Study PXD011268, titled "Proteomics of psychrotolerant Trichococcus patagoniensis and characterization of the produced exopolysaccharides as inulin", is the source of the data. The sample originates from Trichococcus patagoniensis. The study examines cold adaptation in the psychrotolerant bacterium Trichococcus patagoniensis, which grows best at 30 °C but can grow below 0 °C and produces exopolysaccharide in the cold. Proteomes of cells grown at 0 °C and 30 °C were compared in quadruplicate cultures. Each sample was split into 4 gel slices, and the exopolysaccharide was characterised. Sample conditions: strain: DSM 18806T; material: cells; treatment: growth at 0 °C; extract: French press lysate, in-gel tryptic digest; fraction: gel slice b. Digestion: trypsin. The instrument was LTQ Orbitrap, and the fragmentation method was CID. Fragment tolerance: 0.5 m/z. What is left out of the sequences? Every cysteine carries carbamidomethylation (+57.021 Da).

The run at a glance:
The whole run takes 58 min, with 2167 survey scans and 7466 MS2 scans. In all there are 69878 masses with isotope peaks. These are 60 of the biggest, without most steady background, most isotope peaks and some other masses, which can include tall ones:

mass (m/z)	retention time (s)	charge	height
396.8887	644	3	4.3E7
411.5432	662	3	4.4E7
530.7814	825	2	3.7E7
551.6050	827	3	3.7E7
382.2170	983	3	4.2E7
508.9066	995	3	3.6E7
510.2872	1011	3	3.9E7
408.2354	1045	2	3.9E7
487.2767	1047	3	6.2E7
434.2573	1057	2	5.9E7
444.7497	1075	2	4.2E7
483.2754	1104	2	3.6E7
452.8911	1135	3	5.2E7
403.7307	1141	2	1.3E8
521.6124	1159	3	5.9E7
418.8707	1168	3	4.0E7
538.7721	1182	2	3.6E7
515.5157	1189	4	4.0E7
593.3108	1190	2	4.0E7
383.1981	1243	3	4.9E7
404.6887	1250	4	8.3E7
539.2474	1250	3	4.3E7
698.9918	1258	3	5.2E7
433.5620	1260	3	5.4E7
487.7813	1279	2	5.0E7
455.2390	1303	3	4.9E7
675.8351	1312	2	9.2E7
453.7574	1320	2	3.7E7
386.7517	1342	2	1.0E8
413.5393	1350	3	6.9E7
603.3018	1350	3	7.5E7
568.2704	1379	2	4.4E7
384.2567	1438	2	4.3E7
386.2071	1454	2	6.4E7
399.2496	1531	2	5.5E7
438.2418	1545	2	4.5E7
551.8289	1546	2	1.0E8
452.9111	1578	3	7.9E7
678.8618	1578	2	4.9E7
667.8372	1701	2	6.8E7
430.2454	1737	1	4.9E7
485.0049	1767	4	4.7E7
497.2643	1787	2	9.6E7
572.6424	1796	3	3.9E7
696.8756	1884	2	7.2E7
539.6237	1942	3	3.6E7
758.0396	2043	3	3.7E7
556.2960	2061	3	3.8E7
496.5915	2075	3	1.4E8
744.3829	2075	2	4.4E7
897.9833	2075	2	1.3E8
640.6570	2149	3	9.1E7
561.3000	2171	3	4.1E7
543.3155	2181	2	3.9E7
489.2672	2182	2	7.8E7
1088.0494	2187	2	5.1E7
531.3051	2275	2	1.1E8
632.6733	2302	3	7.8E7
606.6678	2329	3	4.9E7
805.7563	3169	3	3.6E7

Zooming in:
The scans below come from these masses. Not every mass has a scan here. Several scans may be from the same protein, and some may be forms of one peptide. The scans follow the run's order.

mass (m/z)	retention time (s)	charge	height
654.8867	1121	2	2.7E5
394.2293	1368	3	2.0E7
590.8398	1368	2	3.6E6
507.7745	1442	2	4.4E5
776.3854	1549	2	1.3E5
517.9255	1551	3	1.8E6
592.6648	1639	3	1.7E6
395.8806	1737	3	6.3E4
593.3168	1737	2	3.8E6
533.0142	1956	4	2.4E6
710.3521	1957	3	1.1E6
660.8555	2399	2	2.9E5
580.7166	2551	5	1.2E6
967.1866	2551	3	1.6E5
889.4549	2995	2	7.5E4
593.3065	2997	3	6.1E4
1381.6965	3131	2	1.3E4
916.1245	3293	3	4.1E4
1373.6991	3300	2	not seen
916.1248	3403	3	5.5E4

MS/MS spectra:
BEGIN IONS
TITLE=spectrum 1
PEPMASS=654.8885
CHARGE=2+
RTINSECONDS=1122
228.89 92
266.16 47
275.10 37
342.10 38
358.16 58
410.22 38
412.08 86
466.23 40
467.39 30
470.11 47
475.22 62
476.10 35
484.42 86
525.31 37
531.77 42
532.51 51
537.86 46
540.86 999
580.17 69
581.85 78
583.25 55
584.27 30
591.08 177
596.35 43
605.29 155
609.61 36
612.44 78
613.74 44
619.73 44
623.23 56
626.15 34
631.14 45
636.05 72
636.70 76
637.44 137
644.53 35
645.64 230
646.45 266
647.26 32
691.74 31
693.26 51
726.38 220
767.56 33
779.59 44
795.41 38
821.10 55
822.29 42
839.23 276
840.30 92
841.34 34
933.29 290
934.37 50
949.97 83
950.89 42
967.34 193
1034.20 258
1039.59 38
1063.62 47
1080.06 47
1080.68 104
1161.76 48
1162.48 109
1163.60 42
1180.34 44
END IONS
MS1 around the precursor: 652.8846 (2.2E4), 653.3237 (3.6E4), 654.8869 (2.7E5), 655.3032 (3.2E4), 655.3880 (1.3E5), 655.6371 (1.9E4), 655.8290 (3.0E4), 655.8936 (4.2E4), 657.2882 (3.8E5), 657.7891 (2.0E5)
Suggested sequence: VEIQLNSIHKK, probability 99%
From: Carbohydrate ABC transporter ATP-binding protein (CUT1 family) (C8U37_11175, A0A2T5IJI8)
Peak assignments: b_2+ (228.89), y_2+ (275.10), b_3+ (342.10), y_3+ (412.08), b_4+ (470.11), y_8++ (484.42), y_4+ (525.31), y_9++ (540.86), b_5+ (583.25), y_10++ (605.29), precursor-H2O++ (645.64), y_6+ (726.38), y_7+ (839.23), y_7+ 13C (840.30), y_8+ (967.34), b_9+ (1034.20), y_9+ (1080.68), b_10+ (1162.48), b_10+ 13C (1163.60)

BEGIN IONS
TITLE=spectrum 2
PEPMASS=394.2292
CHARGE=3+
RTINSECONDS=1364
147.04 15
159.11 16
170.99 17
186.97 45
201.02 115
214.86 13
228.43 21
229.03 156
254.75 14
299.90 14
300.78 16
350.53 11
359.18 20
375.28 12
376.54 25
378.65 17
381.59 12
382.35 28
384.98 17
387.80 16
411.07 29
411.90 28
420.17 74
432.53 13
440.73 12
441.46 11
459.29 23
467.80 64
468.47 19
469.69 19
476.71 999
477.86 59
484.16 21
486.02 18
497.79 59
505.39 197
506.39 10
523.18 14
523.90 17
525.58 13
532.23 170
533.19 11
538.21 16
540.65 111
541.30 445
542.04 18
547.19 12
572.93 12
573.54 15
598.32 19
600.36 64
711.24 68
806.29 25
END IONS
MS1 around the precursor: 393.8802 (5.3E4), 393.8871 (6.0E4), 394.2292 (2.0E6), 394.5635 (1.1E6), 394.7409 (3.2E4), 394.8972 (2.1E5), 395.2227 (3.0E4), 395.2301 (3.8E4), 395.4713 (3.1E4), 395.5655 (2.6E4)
Relative to scan 1, this peptide measures about 128.10 Da lighter. Recurring here: scan 1's b_2+. Moved by the same mass, divided by the ion's charge: scan 1's y_7+ to 711.24 (y_6+ here), y_8++ to 420.17 (y_7++ here), y_9++ to 476.71 (y_8++ here), y_10++ to 541.30 (y_9++ here).
Suggested sequence: VEIQLNSIHK, probability 99%
From: Carbohydrate ABC transporter ATP-binding protein (CUT1 family) (C8U37_11175, A0A2T5IJI8)
Peak assignments: a_2+ (201.02), b_2+ (229.03), y_7++ (420.17), y_8-H2O++ (467.80), y_8++ (476.71), y_4+ (484.16), y_9-H2O++ (532.23), y_9++ (541.30), y_6+ (711.24)

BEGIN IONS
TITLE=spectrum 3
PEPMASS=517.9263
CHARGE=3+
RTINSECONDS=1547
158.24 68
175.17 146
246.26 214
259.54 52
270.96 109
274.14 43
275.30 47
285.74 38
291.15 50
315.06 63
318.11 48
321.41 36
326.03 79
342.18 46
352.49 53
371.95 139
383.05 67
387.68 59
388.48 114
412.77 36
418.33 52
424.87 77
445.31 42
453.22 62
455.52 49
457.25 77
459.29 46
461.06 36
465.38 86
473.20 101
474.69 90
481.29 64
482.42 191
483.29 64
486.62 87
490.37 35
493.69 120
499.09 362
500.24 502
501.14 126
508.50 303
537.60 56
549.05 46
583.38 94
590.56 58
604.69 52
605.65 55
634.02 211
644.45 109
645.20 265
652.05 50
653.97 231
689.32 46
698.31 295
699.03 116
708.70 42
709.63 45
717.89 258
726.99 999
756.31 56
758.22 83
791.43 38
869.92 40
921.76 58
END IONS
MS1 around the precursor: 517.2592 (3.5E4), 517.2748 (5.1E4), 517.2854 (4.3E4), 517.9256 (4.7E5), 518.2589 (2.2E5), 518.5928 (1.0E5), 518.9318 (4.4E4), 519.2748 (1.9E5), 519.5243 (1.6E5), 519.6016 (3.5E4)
Suggested sequence: VGETEFICRVDAR, probability 99%
From: Carbohydrate ABC transporter ATP-binding protein (CUT1 family) (C8U37_11175, A0A2T5IJI8)
Peak assignments: y_1+ (175.17), y_2+ (246.26), y_6++ or b_7++ (388.48), y_7++ (445.31), y_9++ (583.38), y_10++ (634.02), b_11++ (653.97), y_11++ (698.31), y_12-H2O++ (717.89), y_12++ (726.99)

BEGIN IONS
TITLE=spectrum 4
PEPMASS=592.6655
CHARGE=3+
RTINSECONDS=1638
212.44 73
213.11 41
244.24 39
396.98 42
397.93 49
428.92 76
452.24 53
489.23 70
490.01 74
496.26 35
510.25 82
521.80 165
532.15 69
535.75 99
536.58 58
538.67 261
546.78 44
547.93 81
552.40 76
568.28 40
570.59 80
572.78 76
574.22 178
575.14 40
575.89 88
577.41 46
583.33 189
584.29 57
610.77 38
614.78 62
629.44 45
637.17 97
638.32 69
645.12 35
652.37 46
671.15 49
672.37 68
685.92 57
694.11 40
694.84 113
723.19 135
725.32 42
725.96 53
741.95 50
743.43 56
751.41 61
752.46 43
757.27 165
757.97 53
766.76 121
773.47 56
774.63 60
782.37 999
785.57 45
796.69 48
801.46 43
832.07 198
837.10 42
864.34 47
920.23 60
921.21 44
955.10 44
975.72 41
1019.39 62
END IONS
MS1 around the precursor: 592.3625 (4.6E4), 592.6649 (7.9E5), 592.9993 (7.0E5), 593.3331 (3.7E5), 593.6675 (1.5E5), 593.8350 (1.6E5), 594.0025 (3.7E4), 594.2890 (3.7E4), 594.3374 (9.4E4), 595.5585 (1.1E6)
Suggested sequence: IVIM[+15.9949]KDGFVQQIGSPK, probability 99%
From: Carbohydrate ABC transporter ATP-binding protein (CUT1 family) (C8U37_11175, A0A2T5IJI8)
Peak assignments: b_2+ (213.11), y_2+ (244.24), y_8++ (428.92), b_9++ (510.25), b_10++ (574.22), b_5-H2O+ (583.33), y_12++ (652.37), b_12++ (694.84), b_13++ (723.19), y_13++ (725.96), y_7+ (757.27), b_14++ (766.76), y_14++ (782.37), y_15++ (832.07)

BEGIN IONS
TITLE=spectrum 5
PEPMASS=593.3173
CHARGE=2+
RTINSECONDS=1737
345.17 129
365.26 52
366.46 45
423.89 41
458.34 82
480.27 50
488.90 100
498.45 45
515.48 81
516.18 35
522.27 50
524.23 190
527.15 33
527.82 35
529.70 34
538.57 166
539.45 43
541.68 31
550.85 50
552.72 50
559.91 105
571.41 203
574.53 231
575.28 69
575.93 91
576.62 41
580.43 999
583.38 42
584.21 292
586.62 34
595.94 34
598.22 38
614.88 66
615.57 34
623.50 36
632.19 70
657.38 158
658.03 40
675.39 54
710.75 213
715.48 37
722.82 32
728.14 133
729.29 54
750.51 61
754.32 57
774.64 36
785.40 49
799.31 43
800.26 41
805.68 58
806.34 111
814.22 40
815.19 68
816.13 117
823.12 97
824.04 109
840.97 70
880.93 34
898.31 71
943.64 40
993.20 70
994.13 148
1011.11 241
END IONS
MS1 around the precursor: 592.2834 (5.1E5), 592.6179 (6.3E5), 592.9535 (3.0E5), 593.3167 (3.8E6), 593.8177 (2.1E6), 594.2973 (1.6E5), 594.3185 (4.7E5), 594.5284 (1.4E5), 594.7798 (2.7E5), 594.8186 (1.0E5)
Suggested sequence: DNGNDVIIGIR, probability 99%
From: Ketol-acid reductoisomerase (NADP(+)) (ilvC, A0A2T5IKW6)
Peak assignments: y_3+ (345.17), y_4+ (458.34), b_5+ (516.18), y_5+ (571.41), precursor-H2O++ (584.21), b_7+ (728.14), b_7+ 13C (729.29), y_7+ (785.40), b_9+ (898.31)

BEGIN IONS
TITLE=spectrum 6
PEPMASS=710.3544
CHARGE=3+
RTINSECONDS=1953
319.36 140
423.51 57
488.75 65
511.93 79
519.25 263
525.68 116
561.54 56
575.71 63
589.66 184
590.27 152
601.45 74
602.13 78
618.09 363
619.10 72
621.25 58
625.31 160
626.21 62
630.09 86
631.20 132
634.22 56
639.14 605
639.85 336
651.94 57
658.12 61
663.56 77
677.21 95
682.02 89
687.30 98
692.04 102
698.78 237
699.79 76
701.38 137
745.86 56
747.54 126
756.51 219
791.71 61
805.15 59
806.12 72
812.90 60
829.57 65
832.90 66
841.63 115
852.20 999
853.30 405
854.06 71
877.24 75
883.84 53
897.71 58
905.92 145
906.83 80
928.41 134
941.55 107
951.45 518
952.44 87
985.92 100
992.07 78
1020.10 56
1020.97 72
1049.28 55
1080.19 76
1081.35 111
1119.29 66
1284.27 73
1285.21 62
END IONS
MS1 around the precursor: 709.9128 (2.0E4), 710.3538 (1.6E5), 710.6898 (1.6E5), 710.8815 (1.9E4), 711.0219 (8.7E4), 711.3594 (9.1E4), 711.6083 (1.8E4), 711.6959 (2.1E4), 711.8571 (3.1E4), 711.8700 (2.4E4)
Suggested sequence: SADKAKEDGFEVFSVAEATK, probability 99%
From: Ketol-acid reductoisomerase (NADP(+)) (ilvC, A0A2T5IKW6)
Peak assignments: y_3+ (319.36), y_5+ (519.25), b_10++ (525.68), b_11++ (589.66), y_6+ (618.09), y_6+ 13C (619.10), b_12++ (639.14), y_7-H2O+ (687.30), b_14-H2O++ (747.54), b_14++ (756.51), b_15++ (806.12), b_16++ (841.63), y_8+ (852.20), y_8+ 13C (853.30), b_17++ (905.92), y_17++ (928.41), b_18++ (941.55), y_9+ (951.45), y_9+ 13C (952.44), y_18++ (985.92), b_19++ (992.07), b_10+ (1049.28)

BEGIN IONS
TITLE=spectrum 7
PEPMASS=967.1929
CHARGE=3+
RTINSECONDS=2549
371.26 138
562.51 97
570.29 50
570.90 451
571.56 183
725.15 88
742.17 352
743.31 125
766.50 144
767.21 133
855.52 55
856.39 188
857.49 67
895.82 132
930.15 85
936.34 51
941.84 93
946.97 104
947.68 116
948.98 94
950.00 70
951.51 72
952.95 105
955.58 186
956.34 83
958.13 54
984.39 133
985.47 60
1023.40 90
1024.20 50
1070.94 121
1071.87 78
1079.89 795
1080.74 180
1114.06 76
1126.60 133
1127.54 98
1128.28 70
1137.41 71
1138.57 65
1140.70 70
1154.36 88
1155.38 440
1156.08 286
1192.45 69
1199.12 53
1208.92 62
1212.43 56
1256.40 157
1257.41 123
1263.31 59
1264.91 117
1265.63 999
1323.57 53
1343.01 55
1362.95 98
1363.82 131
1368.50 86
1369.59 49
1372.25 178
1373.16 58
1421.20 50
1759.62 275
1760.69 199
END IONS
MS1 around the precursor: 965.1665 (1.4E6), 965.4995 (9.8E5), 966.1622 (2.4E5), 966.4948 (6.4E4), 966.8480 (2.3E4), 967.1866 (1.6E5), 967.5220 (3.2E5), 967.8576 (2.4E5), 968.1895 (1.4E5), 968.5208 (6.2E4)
Suggested sequence: RVDNAADILGLTEYLDRKPAALSGGQR, probability 99%
From: Carbohydrate ABC transporter ATP-binding protein (CUT1 family) (C8U37_11175, A0A2T5IJI8)
Peak assignments: y_11++ (570.90), b_7-NH3+ (725.15), b_7+ (742.17), b_7+ 13C (743.31), y_14++ or b_14++ (766.50), b_8+ (855.52), y_9+ (856.39), y_9+ 13C (857.49), y_10+ (984.39), y_10+ 13C (985.47), y_19++ (1023.40), y_20++ (1079.89), y_21++ (1137.41), y_11+ (1140.70), y_24++ (1265.63), b_26++ or y_26-H2O++ (1362.95), b_13+ or y_13+ (1368.50), y_26++ (1372.25), b_16+ (1759.62), b_16+ 13C (1760.69)

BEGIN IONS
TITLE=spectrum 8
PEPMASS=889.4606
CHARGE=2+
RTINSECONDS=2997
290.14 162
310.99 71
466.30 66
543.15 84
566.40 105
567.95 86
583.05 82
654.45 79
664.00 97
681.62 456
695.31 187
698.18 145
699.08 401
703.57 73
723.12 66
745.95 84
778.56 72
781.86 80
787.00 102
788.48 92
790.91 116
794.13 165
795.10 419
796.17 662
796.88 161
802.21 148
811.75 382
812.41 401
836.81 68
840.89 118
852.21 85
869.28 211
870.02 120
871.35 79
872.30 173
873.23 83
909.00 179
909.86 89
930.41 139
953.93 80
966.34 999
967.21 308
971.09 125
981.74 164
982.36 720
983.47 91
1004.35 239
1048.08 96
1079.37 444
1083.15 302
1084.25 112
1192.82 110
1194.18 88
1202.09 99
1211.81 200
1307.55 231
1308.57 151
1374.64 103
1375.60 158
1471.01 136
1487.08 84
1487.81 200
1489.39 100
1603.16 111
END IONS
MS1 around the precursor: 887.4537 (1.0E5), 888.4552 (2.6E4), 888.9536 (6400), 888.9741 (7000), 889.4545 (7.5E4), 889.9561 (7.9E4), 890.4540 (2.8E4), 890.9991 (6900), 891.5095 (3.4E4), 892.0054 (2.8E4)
Suggested sequence: VDNAADILGLTEYLDR, probability 99%
From: Carbohydrate ABC transporter ATP-binding protein (CUT1 family) (C8U37_11175, A0A2T5IJI8)
Peak assignments: y_2+ (290.14), b_3-H2O+ (310.99), b_6-H2O+ (567.95), y_11++ (654.45), y_5+ (695.31), b_7+ (699.08), b_8-H2O+ (794.13), y_6+ (796.17), b_8+ (812.41), b_9-NH3+ (852.21), b_9+ (869.28), y_8+ (966.34), y_8+ 13C (967.21), b_10+ (982.36), b_10+ 13C (983.47), y_9+ (1079.37), b_11+ (1083.15), b_11+ 13C (1084.25), y_11+ (1307.55), y_11+ 13C (1308.57), b_13+ (1375.60)

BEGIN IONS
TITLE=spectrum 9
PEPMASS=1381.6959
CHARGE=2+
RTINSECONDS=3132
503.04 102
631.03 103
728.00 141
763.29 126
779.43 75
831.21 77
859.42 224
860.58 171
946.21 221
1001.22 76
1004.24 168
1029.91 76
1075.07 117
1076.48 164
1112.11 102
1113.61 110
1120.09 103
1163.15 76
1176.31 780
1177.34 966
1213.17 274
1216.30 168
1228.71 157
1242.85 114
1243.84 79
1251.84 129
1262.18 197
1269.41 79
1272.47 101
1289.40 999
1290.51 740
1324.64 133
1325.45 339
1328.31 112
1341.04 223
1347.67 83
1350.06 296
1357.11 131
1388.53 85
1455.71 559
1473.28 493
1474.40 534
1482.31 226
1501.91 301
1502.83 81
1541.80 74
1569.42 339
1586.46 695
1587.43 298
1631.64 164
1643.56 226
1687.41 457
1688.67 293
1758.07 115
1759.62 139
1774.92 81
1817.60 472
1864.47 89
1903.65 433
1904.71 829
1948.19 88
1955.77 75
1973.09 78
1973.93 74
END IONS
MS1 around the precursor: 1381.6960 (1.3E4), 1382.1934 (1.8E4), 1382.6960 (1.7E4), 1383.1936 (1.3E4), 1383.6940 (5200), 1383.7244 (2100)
Suggested sequence: M[+15.9949]IAGLEDISEGELVIGDTLM[+15.9949]NDVAPK, probability 99%
From: Carbohydrate ABC transporter ATP-binding protein (CUT1 family) (C8U37_11175, A0A2T5IJI8)
Peak assignments: b_6+ (631.03), b_7-H2O+ (728.00), a_8+ (831.21), b_8+ (859.42), b_9+ (946.21), y_9+ (1004.24), b_10+ (1075.07), y_11+ (1176.31), y_23++ (1216.30), y_24++ (1251.84), y_12-NH3+ (1272.47), y_12+ (1289.40), y_12+ 13C (1290.51), y_13+ (1388.53), b_14+ (1473.28), b_14+ 13C (1474.40), y_14+ (1501.91), y_14+ 13C (1502.83), b_15+ (1586.46), b_15+ 13C (1587.43), b_16+ (1643.56), y_16+ (1687.41), y_18+ (1903.65), b_19-NH3+ (1955.77)

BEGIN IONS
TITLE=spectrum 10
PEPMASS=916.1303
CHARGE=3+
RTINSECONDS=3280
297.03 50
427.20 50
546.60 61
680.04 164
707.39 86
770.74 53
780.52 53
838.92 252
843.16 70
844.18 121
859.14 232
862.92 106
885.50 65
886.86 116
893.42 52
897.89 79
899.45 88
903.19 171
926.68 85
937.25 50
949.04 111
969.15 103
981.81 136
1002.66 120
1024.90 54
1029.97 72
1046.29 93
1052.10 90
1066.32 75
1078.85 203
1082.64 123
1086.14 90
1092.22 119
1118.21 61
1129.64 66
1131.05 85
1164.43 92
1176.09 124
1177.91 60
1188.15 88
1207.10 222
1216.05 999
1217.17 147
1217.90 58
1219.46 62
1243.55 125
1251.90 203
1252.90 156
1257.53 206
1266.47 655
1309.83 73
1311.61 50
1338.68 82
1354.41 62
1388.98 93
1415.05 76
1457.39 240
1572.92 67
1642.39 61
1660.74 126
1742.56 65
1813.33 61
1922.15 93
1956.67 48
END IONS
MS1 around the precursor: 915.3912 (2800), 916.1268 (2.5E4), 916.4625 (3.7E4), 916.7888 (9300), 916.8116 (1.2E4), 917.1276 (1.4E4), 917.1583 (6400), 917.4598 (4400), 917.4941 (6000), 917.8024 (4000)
Against scan 9, the neutral mass is about 16.01 Da lighter. Recurring here: that scan's y_11+ and y_23++. Moved by the same mass: scan 9's b_8+ to 843.16, b_14+ to 1457.39.
Suggested sequence: MIAGLEDISEGELVIGDTLM[+15.9949]NDVAPK, probability 90%
From: Carbohydrate ABC transporter ATP-binding protein (CUT1 family) (C8U37_11175, A0A2T5IJI8)
Peak assignments: y_3-H2O+ (297.03), b_13++ (680.04), b_8+ (843.16), y_16++ (844.18), b_17-H2O++ (862.92), y_8+ (903.19), b_20++ (1052.10), y_20++ (1066.32), y_21++ (1131.05), y_11+ (1176.09), y_23++ (1216.05), b_24++ or y_24++ (1251.90), b_14+ (1457.39), b_17+ (1742.56), b_19+ (1956.67)

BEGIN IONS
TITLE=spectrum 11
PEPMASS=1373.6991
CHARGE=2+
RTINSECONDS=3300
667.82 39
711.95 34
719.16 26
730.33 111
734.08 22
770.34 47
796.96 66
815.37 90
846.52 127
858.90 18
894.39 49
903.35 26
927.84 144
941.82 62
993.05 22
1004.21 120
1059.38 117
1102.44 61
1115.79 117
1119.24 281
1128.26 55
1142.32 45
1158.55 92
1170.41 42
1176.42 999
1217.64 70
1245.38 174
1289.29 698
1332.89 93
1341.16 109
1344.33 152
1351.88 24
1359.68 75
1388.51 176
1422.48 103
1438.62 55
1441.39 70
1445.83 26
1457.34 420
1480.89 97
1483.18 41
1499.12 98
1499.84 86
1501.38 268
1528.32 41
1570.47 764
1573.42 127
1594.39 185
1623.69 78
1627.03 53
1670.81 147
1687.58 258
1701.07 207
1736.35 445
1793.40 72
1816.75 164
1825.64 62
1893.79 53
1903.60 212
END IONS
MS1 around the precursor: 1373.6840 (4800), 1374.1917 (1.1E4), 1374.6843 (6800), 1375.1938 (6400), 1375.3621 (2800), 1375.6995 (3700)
The same neutral mass as scan 10, in a different charge state and at about the same time. Shared peaks include that scan's b_14+, y_8+ and y_11+.
Suggested sequence: MIAGLEDISEGELVIGDTLM[+15.9949]NDVAPK, probability 90%
From: Carbohydrate ABC transporter ATP-binding protein (CUT1 family) (C8U37_11175, A0A2T5IJI8)
Peak assignments: b_7-H2O+ (711.95), b_7+ (730.33), y_8+ (903.35), y_9+ (1004.21), b_10+ (1059.38), y_10-NH3+ (1102.44), y_10+ (1119.24), y_11+ (1176.42), b_12+ (1245.38), y_12+ (1289.29), y_13+ (1388.51), b_14+ (1457.34), y_14+ (1501.38), b_15+ (1570.47), y_16+ (1687.58), y_17+ (1816.75), b_18-H2O+ (1825.64), y_18+ (1903.60)

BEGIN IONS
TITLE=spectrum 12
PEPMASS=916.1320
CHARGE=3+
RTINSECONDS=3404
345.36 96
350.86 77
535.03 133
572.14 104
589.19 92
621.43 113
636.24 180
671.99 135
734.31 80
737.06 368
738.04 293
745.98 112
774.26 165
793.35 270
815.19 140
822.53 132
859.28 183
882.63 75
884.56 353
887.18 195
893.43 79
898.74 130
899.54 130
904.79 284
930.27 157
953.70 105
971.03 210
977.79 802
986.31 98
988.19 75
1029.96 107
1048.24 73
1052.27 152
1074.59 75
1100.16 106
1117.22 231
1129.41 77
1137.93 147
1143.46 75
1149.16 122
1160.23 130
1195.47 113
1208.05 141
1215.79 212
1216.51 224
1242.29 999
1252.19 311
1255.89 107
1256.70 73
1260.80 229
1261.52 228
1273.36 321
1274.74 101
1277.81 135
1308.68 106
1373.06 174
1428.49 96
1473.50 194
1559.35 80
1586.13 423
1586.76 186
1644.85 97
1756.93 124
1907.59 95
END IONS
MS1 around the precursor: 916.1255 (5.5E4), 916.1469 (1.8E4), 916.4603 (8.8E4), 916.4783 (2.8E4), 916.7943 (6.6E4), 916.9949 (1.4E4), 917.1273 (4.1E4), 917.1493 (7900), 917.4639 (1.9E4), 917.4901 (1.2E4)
Against scan 9, the neutral mass is about 16.00 Da lighter. The peaks in common include that scan's b_8+, b_14+ and b_15+. Moved by the same mass, divided by the ion's charge: scan 9's y_9+ to 988.19, y_11+ to 1160.23, y_12+ to 1273.36, y_23++ to 1208.05.
Suggested sequence: M[+15.9949]IAGLEDISEGELVIGDTLMNDVAPK, probability 90%
From: Carbohydrate ABC transporter ATP-binding protein (CUT1 family) (C8U37_11175, A0A2T5IJI8)
Peak assignments: y_14-H2O++ (734.31), b_14++ (737.06), y_7+ (774.26), b_16++ (822.53), b_8+ (859.28), y_8+ (887.18), b_18++ (930.27), b_19-H2O++ (977.79), y_9+ (988.19), b_20++ (1052.27), y_11-NH3+ (1143.46), y_11+ (1160.23), y_23++ (1208.05), b_23++ (1216.51), b_24++ (1252.19), b_12+ (1261.52), y_12+ (1273.36), b_14+ (1473.50), b_15+ (1586.76)

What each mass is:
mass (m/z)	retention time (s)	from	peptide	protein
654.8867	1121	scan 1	VEIQLNSIHKK	Carbohydrate ABC transporter ATP-binding protein (CUT1 family) (A0A2T5IJI8)
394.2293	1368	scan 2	VEIQLNSIHK	Carbohydrate ABC transporter ATP-binding protein (CUT1 family) (A0A2T5IJI8)
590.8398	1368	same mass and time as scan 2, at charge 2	VEIQLNSIHK	Carbohydrate ABC transporter ATP-binding protein (CUT1 family) (A0A2T5IJI8)
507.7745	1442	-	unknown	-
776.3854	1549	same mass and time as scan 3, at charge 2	VGETEFICRVDAR	Carbohydrate ABC transporter ATP-binding protein (CUT1 family) (A0A2T5IJI8)
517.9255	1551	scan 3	VGETEFICRVDAR	Carbohydrate ABC transporter ATP-binding protein (CUT1 family) (A0A2T5IJI8)
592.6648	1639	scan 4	IVIM[+15.9949]KDGFVQQIGSPK	Carbohydrate ABC transporter ATP-binding protein (CUT1 family) (A0A2T5IJI8)
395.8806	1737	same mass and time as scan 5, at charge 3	DNGNDVIIGIR	ilvC
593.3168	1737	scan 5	DNGNDVIIGIR	ilvC
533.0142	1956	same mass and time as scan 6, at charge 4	SADKAKEDGFEVFSVAEATK	ilvC
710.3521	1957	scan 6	SADKAKEDGFEVFSVAEATK	ilvC
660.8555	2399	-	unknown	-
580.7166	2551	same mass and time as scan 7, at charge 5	RVDNAADILGLTEYLDRKPAALSGGQR	Carbohydrate ABC transporter ATP-binding protein (CUT1 family) (A0A2T5IJI8)
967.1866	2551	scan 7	RVDNAADILGLTEYLDRKPAALSGGQR	Carbohydrate ABC transporter ATP-binding protein (CUT1 family) (A0A2T5IJI8)
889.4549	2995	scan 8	VDNAADILGLTEYLDR	Carbohydrate ABC transporter ATP-binding protein (CUT1 family) (A0A2T5IJI8)
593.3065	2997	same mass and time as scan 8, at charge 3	VDNAADILGLTEYLDR	Carbohydrate ABC transporter ATP-binding protein (CUT1 family) (A0A2T5IJI8)
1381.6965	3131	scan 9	M[+15.9949]IAGLEDISEGELVIGDTLM[+15.9949]NDVAPK	Carbohydrate ABC transporter ATP-binding protein (CUT1 family) (A0A2T5IJI8)
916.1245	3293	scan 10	MIAGLEDISEGELVIGDTLM[+15.9949]NDVAPK	Carbohydrate ABC transporter ATP-binding protein (CUT1 family) (A0A2T5IJI8)
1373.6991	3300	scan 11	MIAGLEDISEGELVIGDTLM[+15.9949]NDVAPK	Carbohydrate ABC transporter ATP-binding protein (CUT1 family) (A0A2T5IJI8)
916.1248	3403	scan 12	M[+15.9949]IAGLEDISEGELVIGDTLMNDVAPK	Carbohydrate ABC transporter ATP-binding protein (CUT1 family) (A0A2T5IJI8)

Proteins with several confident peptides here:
- Scans 1, 2, 3, 4, 7, 8, 9, 10, 11 and 12: 7 peptides of Carbohydrate ABC transporter ATP-binding protein (CUT1 family) (C8U37_11175, A0A2T5IJI8). These scans cover residues 2-12, 50-75, 115-141, 206-221 and 325-337 of its 369 residues.
- Scans 5 and 6: 2 peptides of Ketol-acid reductoisomerase (NADP(+)) (ilvC, A0A2T5IKW6). These scans cover residues 38-48 and 52-71 of its 331 residues.